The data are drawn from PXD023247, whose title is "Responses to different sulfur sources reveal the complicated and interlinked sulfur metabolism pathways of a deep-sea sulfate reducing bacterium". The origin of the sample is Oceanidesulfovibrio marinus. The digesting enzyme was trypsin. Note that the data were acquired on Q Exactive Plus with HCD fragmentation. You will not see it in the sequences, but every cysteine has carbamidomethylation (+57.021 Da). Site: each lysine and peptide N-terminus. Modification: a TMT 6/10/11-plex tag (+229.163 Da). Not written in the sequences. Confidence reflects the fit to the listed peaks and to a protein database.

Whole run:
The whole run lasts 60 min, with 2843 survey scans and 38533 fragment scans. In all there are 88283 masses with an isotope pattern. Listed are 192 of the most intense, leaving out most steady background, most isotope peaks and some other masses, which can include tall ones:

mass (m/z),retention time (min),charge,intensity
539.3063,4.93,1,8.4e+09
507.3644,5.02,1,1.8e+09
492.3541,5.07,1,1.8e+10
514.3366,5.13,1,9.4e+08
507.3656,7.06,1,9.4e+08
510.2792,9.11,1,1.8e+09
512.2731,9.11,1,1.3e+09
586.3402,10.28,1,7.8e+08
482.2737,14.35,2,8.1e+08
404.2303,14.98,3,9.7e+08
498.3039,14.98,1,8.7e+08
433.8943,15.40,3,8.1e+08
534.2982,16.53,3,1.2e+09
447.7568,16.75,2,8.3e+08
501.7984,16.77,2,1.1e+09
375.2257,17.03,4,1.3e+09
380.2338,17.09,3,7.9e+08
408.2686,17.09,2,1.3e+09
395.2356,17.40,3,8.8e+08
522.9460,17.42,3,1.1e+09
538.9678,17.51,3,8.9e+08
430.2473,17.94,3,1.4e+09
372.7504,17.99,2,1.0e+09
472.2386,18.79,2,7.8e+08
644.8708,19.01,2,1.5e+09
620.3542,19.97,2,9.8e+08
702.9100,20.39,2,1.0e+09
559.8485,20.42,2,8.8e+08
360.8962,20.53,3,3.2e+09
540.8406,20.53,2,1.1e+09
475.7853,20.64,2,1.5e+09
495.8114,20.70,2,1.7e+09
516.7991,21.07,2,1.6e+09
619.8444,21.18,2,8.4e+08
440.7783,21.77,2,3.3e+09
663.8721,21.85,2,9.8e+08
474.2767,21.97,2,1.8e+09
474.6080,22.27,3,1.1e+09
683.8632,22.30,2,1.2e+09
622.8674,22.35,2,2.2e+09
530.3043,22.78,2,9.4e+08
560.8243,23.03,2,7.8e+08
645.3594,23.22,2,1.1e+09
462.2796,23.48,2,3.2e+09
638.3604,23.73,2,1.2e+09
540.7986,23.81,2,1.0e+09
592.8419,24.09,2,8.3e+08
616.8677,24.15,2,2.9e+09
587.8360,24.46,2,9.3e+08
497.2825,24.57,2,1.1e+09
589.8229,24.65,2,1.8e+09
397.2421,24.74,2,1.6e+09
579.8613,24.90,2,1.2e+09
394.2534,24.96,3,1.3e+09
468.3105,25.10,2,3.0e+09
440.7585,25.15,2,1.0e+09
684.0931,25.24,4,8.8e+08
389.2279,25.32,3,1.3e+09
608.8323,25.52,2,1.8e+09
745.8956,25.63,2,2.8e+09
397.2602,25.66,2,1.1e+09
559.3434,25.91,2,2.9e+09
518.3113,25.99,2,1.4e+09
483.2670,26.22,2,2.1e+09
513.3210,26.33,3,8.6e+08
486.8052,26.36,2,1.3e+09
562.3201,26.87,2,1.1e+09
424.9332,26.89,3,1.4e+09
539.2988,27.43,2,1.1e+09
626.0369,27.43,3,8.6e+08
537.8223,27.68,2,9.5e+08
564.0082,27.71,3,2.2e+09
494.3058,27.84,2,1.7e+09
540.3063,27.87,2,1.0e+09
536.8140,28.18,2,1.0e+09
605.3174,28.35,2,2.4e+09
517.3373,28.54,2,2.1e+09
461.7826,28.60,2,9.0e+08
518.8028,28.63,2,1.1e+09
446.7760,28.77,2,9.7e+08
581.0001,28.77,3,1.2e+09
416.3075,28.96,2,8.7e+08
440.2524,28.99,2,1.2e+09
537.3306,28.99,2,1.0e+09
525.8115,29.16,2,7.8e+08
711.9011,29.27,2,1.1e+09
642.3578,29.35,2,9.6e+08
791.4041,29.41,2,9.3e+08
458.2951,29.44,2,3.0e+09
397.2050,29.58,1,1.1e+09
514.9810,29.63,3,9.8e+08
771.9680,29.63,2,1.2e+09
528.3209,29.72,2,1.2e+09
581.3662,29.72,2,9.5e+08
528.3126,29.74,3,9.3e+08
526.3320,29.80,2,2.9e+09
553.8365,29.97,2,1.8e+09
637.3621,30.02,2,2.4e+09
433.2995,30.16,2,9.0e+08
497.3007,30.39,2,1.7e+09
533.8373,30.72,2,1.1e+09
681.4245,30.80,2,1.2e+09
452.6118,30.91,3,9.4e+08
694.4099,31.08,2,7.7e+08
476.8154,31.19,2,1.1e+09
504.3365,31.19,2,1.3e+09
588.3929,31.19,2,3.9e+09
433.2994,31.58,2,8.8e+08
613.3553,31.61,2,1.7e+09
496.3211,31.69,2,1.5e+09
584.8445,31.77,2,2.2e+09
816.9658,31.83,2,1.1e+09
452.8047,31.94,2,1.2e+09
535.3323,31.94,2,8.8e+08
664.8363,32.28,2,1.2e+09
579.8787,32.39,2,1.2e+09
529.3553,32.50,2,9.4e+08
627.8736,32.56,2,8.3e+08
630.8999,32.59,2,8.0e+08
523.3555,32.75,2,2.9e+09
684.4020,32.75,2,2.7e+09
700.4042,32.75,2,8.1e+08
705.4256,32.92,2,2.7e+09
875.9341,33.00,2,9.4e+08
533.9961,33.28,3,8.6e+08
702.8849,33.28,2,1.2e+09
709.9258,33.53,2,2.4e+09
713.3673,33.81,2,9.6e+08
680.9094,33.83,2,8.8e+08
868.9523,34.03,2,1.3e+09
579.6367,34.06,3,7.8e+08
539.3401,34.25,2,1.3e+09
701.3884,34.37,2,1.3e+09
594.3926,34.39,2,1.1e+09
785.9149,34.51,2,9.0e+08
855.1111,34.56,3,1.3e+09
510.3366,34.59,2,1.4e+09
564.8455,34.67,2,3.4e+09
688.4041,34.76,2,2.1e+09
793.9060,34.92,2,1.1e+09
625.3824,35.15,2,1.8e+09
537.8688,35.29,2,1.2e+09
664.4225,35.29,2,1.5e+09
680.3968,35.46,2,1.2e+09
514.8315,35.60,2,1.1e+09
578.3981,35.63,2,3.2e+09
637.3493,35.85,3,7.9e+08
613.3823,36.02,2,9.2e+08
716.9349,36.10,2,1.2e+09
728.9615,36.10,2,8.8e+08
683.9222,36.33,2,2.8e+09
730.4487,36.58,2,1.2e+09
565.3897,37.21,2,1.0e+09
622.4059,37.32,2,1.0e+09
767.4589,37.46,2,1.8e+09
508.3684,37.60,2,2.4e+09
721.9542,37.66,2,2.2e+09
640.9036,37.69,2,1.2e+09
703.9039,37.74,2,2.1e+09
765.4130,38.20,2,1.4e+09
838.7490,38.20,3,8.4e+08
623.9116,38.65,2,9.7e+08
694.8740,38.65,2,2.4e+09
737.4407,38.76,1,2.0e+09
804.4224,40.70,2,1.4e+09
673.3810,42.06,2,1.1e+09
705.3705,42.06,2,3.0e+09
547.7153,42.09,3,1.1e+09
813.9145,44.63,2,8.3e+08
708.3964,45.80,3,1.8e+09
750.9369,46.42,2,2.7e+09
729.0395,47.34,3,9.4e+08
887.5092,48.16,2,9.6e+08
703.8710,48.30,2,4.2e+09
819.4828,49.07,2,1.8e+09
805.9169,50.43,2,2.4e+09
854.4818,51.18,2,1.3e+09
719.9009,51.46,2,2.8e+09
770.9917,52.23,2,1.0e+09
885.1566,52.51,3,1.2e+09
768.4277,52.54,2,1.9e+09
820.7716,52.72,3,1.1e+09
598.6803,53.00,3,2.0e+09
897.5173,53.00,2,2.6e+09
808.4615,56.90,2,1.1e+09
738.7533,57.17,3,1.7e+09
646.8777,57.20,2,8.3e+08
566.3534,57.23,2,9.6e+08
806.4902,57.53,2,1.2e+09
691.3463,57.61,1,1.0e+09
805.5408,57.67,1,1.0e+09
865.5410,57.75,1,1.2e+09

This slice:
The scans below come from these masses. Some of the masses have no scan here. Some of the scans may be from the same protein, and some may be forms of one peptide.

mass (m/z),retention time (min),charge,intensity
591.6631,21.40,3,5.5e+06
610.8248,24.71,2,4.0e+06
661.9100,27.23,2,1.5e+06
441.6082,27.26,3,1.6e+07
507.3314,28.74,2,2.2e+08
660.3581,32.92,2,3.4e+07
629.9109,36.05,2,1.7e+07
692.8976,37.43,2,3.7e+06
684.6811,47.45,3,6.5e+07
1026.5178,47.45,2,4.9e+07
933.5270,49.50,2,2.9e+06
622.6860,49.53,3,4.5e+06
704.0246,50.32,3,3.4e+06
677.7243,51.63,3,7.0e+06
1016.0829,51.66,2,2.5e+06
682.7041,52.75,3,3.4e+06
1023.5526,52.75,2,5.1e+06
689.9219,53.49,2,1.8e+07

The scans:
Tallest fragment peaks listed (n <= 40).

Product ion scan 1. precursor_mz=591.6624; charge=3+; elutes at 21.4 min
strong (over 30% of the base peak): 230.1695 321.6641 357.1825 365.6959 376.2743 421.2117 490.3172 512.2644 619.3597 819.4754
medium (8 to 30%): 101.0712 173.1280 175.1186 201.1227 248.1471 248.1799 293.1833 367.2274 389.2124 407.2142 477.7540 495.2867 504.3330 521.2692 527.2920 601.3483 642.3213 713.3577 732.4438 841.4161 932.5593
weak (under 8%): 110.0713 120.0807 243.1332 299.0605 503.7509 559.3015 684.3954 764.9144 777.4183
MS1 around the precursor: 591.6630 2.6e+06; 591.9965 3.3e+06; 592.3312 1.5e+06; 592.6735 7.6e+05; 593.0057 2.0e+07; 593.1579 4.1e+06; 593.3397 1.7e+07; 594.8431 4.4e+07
Putative IDs: {"HGAM[Oxidation]AQLSLENK": "high, 99%"}
Protein: Dihydroorotate dehydrogenase electron transfer subunit (DQK91_20005, A0A6P1ZAX2)
Fragment assignments:
ion	m/z
imm. Q	101.0712
imm. H	110.0713
int. LS-CO	173.1280
int. LS	201.1227
intact tag	230.1695
int. LE	243.1332
b3++	248.1471
b4++	321.6641
b5++	357.1825
b1	367.2274
y1	376.2743
b6++	421.2117
b7++	477.7540
y2	490.3172
b3	495.2867
b8-H2O++	512.2644
b8++	521.2692
y3-H2O	601.3483
y3	619.3597
b4	642.3213
b5	713.3577
y4	732.4438
b6-CH4SO	777.4183
y5	819.4754
b6	841.4161
y6	932.5593

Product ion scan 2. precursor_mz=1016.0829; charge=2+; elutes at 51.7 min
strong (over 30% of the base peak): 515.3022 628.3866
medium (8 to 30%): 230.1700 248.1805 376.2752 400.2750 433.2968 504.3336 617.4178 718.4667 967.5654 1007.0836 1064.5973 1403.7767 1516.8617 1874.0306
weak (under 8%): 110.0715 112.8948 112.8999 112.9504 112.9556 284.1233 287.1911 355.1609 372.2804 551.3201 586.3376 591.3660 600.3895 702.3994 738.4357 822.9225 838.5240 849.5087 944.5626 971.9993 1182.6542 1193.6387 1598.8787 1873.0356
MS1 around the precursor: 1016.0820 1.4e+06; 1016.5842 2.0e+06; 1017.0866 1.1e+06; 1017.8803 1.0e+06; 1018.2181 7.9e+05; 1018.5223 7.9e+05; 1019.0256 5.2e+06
Putative IDs: {"GLDLPLESQMTLAGK": "high, 99%"}
Protein: NAD(P)/FAD-dependent oxidoreductase (DQK91_13315, A0A6P1ZG25)
Fragment assignments:
ion	m/z
intact tag	230.1700
b1	287.1911
a2	372.2804
y1	376.2752
b2	400.2750
y2	433.2968
y3	504.3336
b3	515.3022
y4-NH3	600.3895
y4	617.4178
b4	628.3866
y5	718.4667
b6	838.5240
y6	849.5087
b7	967.5654
precursor-H2O++	1007.0836
y8	1064.5973
b9	1182.6542
y9	1193.6387
y11	1403.7767
y12	1516.8617
b13	1598.8787

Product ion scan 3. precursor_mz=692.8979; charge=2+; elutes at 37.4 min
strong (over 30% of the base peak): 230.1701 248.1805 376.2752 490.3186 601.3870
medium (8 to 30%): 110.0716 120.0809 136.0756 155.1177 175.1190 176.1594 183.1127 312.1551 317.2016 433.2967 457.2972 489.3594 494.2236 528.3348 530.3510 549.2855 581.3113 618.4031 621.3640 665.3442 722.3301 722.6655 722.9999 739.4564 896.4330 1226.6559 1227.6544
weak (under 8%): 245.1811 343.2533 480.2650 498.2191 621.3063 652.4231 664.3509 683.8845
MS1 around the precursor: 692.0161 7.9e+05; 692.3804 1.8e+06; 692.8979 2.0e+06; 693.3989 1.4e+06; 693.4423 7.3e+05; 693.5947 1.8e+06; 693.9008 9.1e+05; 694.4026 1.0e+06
Putative IDs: {"SYTWEIK": "high, 99%"}
Protein: YicC family protein (DQK91_20620, A0A6P1ZB56)
Fragment assignments:
ion	m/z
imm. Y	136.0756
intact tag	230.1701
b1	317.2016
y1	376.2752
b2	480.2650
y2	489.3594
b3	581.3113
y3	618.4031
precursor-H2O++	683.8845
b5	896.4330

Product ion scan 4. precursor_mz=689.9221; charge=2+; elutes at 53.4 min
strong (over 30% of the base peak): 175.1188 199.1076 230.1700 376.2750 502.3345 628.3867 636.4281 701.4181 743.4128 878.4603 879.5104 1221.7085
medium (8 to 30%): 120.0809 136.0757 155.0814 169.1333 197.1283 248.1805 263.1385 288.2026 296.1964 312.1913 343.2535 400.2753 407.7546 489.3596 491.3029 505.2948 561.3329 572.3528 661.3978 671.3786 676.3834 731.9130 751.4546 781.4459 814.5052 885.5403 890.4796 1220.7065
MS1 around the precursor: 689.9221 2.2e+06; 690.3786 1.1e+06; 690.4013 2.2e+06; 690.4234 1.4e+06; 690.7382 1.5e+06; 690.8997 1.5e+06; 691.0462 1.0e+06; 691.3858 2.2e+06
Putative IDs: {"GLLDDFLK": "high, 98%"}
Protein: TlpA family protein disulfide reductase (E8L03_06325, A0ABX6NFK9)
Fragment assignments:
ion	m/z
imm. F	120.0809
intact tag	230.1700
y1	376.2750
b2	400.2753
y2	489.3596
b4	628.3867
y3	636.4281
b5	743.4128
y4	751.4546
b6	890.4796

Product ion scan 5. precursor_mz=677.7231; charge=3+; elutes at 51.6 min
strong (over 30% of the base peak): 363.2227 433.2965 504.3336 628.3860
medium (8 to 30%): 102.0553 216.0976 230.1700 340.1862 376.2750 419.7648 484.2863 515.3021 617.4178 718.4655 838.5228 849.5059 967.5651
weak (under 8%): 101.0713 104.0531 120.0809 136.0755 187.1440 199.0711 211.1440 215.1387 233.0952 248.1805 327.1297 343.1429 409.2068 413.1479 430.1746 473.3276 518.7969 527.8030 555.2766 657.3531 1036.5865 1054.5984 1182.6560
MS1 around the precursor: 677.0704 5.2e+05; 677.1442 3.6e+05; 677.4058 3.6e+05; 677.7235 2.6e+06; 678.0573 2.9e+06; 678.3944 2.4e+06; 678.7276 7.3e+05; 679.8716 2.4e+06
Same neutral mass as scan 2, at another charge and at about the same time. Shared peaks include that scan's b7, b9, y1, y2, y3, y4, y5 and y6.
Putative IDs: {"GLDLPLESQMTLAGK": "high, 99%"}
Protein: NAD(P)/FAD-dependent oxidoreductase (DQK91_13315, A0A6P1ZG25)
Fragment assignments:
ion	m/z
imm. Q	101.0713
imm. E	102.0553
imm. M	104.0531
int. TL-CO	187.1440
int. LP	211.1440
int. TL	215.1387
int. SQ	216.0976
intact tag	230.1700
int. MT	233.0952
int. PLE	340.1862
y1	376.2750
y2	433.2965
y3	504.3336
b3	515.3021
int. PLESQ	555.2766
y4	617.4178
b4	628.3860
y5	718.4655
b6	838.5228
y6	849.5059
b7	967.5651
b8-H2O	1036.5865
b8	1054.5984
b9	1182.6560

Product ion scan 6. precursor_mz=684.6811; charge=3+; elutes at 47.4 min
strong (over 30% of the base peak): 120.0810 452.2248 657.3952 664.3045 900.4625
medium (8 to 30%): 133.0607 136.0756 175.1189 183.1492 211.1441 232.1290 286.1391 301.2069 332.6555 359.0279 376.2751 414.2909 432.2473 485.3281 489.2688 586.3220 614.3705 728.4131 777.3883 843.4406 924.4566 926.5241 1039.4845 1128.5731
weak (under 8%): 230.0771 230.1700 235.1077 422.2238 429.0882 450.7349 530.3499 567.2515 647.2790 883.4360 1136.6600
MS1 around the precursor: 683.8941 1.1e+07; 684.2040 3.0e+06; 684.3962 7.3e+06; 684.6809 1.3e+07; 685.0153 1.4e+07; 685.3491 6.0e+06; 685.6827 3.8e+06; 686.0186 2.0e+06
Putative IDs: {"ALAENDGLDFLPDYNR": "high, 99%"}
Protein: YicC family protein (DQK91_20620, A0A6P1ZB56)
Fragment assignments:
ion	m/z
imm. F	120.0810
imm. Y	136.0756
y1	175.1189
int. LP-CO	183.1492
int. LP	211.1441
int. ND	230.0771
intact tag	230.1700
int. DGL	286.1391
b1	301.2069
y5++	332.6555
b2	414.2909
y3	452.2248
b3	485.3281
int. LDFL	489.2688
y4	567.2515
b4	614.3705
y5-NH3	647.2790
y5	664.3045
b5	728.4131
y6	777.3883
b6	843.4406
b7-NH3	883.4360
b7	900.4625
y7	924.4566
y8	1039.4845
b9	1128.5731

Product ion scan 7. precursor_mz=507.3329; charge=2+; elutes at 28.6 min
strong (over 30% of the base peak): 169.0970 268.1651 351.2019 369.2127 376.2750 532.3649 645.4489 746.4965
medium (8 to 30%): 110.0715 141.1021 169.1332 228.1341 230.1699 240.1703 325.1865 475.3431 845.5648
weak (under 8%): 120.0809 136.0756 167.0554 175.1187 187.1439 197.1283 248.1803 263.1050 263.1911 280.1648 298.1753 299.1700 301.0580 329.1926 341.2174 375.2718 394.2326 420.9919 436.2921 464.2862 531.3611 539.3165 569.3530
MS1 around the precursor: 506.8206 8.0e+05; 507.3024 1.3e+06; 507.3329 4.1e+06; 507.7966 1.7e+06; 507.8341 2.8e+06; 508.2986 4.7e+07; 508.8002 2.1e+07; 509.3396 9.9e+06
Putative IDs: not identified

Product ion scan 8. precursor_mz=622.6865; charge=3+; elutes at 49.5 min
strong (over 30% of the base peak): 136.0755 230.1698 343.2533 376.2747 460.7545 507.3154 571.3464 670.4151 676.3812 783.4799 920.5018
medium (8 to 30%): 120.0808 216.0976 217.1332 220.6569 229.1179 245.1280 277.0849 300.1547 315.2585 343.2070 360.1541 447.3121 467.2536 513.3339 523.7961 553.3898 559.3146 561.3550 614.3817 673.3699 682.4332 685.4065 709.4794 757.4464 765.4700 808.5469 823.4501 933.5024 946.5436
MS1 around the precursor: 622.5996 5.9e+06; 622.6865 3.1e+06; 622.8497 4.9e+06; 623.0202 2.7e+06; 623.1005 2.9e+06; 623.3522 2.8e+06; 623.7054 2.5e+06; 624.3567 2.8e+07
Putative IDs: {"LPLETYPFDNAK": "high, 99%"}
Protein: Dihydroorotate dehydrogenase electron transfer subunit (DQK91_20005, A0A6P1ZAX2)
Fragment assignments:
ion	m/z
imm. F	120.0808
imm. Y	136.0755
int. PF-CO	217.1332
intact tag	230.1698
int. PF	245.1280
a1	315.2585
b1	343.2533
int. PFD	360.1541
y1	376.2747
y2	447.3121
y6++	460.7545
b3	553.3898
y3	561.3550
y4	676.3812
b4	682.4332
b5-H2O	765.4700
b5	783.4799
y5	823.4501
y6	920.5018
b6	946.5436
Probably mixed in: IPMVSQGSIDLAIATM[Oxidation]THK/4 at m/z 622.60, with y2 513.3339, b3 571.3464, y3 614.3817, b4 670.4151, b5 757.4464, y6 933.5024

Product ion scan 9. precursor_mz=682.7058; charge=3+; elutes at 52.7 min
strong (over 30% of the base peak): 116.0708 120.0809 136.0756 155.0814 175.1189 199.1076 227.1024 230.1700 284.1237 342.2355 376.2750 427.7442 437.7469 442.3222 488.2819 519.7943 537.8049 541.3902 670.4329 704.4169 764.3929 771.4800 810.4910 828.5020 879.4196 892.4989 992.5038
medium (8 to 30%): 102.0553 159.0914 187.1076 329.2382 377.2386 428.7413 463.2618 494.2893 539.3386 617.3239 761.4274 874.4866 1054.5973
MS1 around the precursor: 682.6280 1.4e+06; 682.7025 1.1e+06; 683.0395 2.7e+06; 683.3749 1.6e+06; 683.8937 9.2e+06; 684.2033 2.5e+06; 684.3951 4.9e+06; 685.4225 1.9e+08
Putative IDs: {"VLVETGPEIDFEELAR": "high, 99%"}
Protein: DNA repair exonuclease (E8L03_10995, A0ABX6NL56)
Fragment assignments:
ion	m/z
imm. E	102.0553
imm. F	120.0809
int. GP	155.0814
y1	175.1189
int. PE-CO	199.1076
int. PE	227.1024
intact tag	230.1700
int. GPE	284.1237
b1	329.2382
b2	442.3222
y4	488.2819
b3	541.3902
y5	617.3239
b4	670.4329
y6	764.3929
b5	771.4800
b6-H2O	810.4910
b6	828.5020
y7	879.4196
y8	992.5038
b8	1054.5973

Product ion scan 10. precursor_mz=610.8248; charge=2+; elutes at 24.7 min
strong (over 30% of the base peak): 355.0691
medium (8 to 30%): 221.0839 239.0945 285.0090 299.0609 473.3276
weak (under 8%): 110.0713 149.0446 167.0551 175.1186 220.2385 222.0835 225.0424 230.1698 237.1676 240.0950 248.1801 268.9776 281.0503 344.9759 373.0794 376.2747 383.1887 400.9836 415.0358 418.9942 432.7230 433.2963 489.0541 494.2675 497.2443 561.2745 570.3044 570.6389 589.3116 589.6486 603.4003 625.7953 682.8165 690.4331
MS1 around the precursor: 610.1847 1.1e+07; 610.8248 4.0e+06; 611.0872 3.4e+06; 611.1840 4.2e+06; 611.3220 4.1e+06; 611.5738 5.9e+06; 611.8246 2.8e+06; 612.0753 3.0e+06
Putative IDs: {"AGCLALACR": "very low, 30%", "anything else": "medium, 70%"}
Protein: DNA repair exonuclease (E8L03_10995, A0ABX6NL56), if the peptide is right
Fragment assignments:
ion	m/z
y1	175.1186
intact tag	230.1698

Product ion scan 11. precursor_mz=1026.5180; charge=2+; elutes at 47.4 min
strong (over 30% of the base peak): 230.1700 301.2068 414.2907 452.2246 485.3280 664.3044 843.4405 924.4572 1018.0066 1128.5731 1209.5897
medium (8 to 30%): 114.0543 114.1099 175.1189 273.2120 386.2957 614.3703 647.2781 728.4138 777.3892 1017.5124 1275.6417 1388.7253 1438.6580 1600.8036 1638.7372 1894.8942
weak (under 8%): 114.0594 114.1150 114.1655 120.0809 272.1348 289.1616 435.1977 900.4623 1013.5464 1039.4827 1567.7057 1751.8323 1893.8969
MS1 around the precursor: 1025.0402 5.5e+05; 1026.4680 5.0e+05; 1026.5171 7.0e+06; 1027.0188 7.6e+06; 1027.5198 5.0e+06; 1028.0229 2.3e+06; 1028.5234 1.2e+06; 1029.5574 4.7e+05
The same neutral mass as scan 6, in a different charge state and at about the same time. Shared peaks include scan 6's b7, b9, y1, y3, y5, y6, y7 and y8.
Putative IDs: {"ALAENDGLDFLPDYNR": "high, 99%"}
Protein: YicC family protein (DQK91_20620, A0A6P1ZB56)
Fragment assignments:
ion	m/z
imm. F	120.0809
y1	175.1189
intact tag	230.1700
y2-NH3	272.1348
a1	273.2120
y2	289.1616
b1	301.2068
a2	386.2957
b2	414.2907
y3-NH3	435.1977
y3	452.2246
b3	485.3280
b4	614.3703
y5-NH3	647.2781
y5	664.3044
b5	728.4138
y6	777.3892
b6	843.4405
b7	900.4623
y7	924.4572
b8	1013.5464
precursor-H2O++	1017.5124
precursor-NH3++	1018.0066
y8	1039.4827
b9	1128.5731
y10	1209.5897
b10	1275.6417
b11	1388.7253
y12	1438.6580
y13	1567.7057
b13	1600.8036
y14	1638.7372
y15	1751.8323

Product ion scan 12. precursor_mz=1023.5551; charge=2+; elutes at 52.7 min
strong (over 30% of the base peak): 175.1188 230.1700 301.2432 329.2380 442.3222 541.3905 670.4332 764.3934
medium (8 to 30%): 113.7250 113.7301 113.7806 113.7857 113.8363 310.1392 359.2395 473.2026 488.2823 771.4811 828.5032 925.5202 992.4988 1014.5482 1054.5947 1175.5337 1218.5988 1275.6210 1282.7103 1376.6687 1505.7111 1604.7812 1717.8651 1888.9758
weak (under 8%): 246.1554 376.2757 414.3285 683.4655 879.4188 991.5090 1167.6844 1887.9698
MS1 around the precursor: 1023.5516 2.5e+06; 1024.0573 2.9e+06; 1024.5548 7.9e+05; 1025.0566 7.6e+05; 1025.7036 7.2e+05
The same neutral mass as scan 9, at another charge and at about the same time. Recurring here: scan 9's b5, b6, b8, y1, y4, y6, y7 and y8.
Putative IDs: {"VLVETGPEIDFEELAR": "high, 99%"}
Protein: DNA repair exonuclease (E8L03_10995, A0ABX6NL56)
Fragment assignments:
ion	m/z
y1	175.1188
intact tag	230.1700
y2	246.1554
a1	301.2432
b1	329.2380
y3	359.2395
a2	414.3285
b2	442.3222
y4	488.2823
b3	541.3905
b4	670.4332
y6	764.3934
b5	771.4811
b6	828.5032
y7	879.4188
y8	992.4988
precursor-H2O++	1014.5482
b8	1054.5947
b9	1167.6844
y10	1218.5988
y11	1275.6210
b10	1282.7103
y12	1376.6687
y13	1505.7111
y14	1604.7812
y15	1717.8651

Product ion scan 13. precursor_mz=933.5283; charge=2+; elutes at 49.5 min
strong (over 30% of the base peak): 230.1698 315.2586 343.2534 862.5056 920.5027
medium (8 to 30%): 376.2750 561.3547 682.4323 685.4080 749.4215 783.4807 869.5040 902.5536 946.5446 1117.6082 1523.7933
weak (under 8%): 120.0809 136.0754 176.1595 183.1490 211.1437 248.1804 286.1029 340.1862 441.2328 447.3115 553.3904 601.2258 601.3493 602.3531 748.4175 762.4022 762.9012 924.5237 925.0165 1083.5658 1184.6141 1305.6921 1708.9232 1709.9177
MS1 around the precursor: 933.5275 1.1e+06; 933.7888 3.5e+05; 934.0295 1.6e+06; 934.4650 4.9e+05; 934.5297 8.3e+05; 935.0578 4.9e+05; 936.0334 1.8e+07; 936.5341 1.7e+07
Same neutral mass as scan 8, in a different charge state and at about the same time. The peaks in common include that scan's b3, b4, b5, b6, y1, y2, y3 and y6.
Putative IDs: {"LPLETYPFDNAK": "high, 99%"}
Protein: Dihydroorotate dehydrogenase electron transfer subunit (DQK91_20005, A0A6P1ZAX2)
Fragment assignments:
ion	m/z
imm. F	120.0809
imm. Y	136.0754
int. PL-CO	183.1490
int. PL	211.1437
intact tag	230.1698
a1	315.2586
int. PLE	340.1862
b1	343.2534
y1	376.2750
int. PLET	441.2328
y2	447.3115
b3	553.3904
y3	561.3547
b4	682.4323
y11++	762.4022
y11++ isotope	762.9012
b5	783.4807
y6	920.5027
precursor-H2O++	924.5237
precursor-NH3++	925.0165
b6	946.5446
y7	1083.5658
y8	1184.6141
b9	1305.6921
y11	1523.7933

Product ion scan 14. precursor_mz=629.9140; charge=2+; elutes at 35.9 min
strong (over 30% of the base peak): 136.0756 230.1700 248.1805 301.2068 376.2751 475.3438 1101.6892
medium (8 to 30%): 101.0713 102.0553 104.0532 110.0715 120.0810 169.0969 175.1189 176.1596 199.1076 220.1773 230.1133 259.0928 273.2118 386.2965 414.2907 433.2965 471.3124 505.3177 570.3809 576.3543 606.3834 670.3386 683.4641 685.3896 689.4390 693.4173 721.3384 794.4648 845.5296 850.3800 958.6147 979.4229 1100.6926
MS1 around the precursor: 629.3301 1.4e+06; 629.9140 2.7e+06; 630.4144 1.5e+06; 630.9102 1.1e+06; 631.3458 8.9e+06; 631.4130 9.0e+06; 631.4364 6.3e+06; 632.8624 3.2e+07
Putative IDs: {"ALGVIAEK": "high, 99%"}
Protein: NAD(P)/FAD-dependent oxidoreductase (DQK91_13315, A0A6P1ZG25)
Fragment assignments:
ion	m/z
imm. E	102.0553
intact tag	230.1700
a1	273.2118
b1	301.2068
y1	376.2751
a2	386.2965
b2	414.2907
b3	471.3124
y2	505.3177
b4	570.3809
y3	576.3543
b5	683.4641
y4	689.4390
y6	845.5296
y7	958.6147
Probably mixed in: NM[Oxidation]TEEEITSMVK/3 at m/z 629.33, with y2 475.3438, y3 606.3834, y4 693.4173, b4 721.3384, y5 794.4648, b5 850.3800, b6 979.4229

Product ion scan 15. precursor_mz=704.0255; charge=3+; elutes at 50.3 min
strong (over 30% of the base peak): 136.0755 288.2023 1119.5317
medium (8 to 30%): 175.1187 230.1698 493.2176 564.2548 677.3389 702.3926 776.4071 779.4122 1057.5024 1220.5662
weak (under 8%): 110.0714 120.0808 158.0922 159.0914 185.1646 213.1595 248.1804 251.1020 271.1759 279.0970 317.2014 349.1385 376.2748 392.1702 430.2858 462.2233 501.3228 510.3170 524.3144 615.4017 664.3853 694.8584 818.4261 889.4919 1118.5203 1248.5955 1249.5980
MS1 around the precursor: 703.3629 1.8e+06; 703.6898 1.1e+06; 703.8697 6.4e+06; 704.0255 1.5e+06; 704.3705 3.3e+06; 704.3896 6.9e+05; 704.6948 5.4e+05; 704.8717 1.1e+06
Putative IDs: {"LASYDYDYLVIATGCR isolated at M+1": "high, 98%"}
Protein: NAD(P)/FAD-dependent oxidoreductase (DQK91_13315, A0A6P1ZG25)
Fragment assignments:
ion	m/z
imm. Y	136.0755
y1-NH3	158.0922
y1	175.1187
int. LV-CO	185.1646
int. LV	213.1595
intact tag	230.1698
int. SY	251.1020
int. YD	279.0970
y3	392.1702
y4	493.2176
b3	501.3228
y5	564.2548
b4	664.3853
y6	677.3389
y7	776.4071
b5	779.4122
y8	889.4919
b7	1057.5024
b8	1220.5662

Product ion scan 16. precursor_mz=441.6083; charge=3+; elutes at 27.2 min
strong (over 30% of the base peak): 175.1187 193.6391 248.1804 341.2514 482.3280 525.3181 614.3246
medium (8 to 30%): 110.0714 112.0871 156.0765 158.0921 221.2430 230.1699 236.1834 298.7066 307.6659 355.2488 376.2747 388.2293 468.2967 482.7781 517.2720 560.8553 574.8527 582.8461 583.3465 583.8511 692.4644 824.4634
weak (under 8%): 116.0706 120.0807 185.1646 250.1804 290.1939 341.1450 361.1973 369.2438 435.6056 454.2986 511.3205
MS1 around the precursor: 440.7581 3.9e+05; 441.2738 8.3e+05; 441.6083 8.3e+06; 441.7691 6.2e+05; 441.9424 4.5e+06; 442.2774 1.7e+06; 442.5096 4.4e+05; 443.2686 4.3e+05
Putative IDs: {"RLPLPENVR": "high, 99%"}
Protein: DNA repair exonuclease (E8L03_10995, A0ABX6NL56)
Fragment assignments:
ion	m/z
imm. R-NH3	112.0871
y1-NH3	158.0921
y1	175.1187
b1++	193.6391
intact tag	230.1699
b2++	250.1804
b3-NH3++	290.1939
b3++	298.7066
y5++	307.6659
int. PEN	341.1450
b4++	355.2488
y3	388.2293
precursor-H2O+++	435.6056
b6++	468.2967
b2-NH3	482.3280
y4	517.2720
b7++	525.3181
b8++	574.8527
y5	614.3246
b4-NH3	692.4644
y7	824.4634

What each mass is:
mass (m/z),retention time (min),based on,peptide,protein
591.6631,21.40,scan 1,HGAM[Oxidation]AQLSLENK,Dihydroorotate dehydrogenase electron transfer subunit (A0A6P1ZAX2)
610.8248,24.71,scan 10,AGCLALACR (only a guess),"DNA repair exonuclease (A0ABX6NL56), if the peptide is right"
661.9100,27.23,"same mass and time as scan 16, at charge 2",RLPLPENVR,DNA repair exonuclease (A0ABX6NL56)
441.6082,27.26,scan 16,RLPLPENVR,DNA repair exonuclease (A0ABX6NL56)
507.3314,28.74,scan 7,no label,-
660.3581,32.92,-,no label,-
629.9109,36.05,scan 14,ALGVIAEK,NAD(P)/FAD-dependent oxidoreductase (A0A6P1ZG25)
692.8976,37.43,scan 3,SYTWEIK,YicC family protein (A0A6P1ZB56)
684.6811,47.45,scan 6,ALAENDGLDFLPDYNR,YicC family protein (A0A6P1ZB56)
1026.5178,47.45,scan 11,ALAENDGLDFLPDYNR,YicC family protein (A0A6P1ZB56)
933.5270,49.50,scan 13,LPLETYPFDNAK,Dihydroorotate dehydrogenase electron transfer subunit (A0A6P1ZAX2)
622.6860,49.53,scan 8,LPLETYPFDNAK,Dihydroorotate dehydrogenase electron transfer subunit (A0A6P1ZAX2)
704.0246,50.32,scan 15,LASYDYDYLVIATGCR isolated at M+1,NAD(P)/FAD-dependent oxidoreductase (A0A6P1ZG25)
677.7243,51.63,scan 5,GLDLPLESQMTLAGK,NAD(P)/FAD-dependent oxidoreductase (A0A6P1ZG25)
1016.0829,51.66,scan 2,GLDLPLESQMTLAGK,NAD(P)/FAD-dependent oxidoreductase (A0A6P1ZG25)
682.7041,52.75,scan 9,VLVETGPEIDFEELAR,DNA repair exonuclease (A0ABX6NL56)
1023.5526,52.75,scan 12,VLVETGPEIDFEELAR,DNA repair exonuclease (A0ABX6NL56)
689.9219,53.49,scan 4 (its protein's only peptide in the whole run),GLLDDFLK,TlpA family protein disulfide reductase (A0ABX6NFK9) (rests on one peptide)

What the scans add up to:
- Scans 1, 8 and 13: 2 peptides of Dihydroorotate dehydrogenase electron transfer subunit (DQK91_20005, A0A6P1ZAX2). These scans cover residues 155-166 and 224-235 of its 272 residues.
- Scans 2, 5, 14 and 15: 3 peptides of NAD(P)/FAD-dependent oxidoreductase (DQK91_13315, A0A6P1ZG25). These scans cover residues 92-107, 203-210 and 391-405 of its 414 residues.
- Scans 3, 6 and 11: 2 peptides of YicC family protein (DQK91_20620, A0A6P1ZB56). These scans cover residues 23-29 and 98-113 of its 297 residues.
- Scans 9, 12 and 16: 2 peptides of DNA repair exonuclease (E8L03_10995, A0ABX6NL56). These scans cover residues 102-110 and 326-341 of its 414 residues. Scan 10 may belong here too.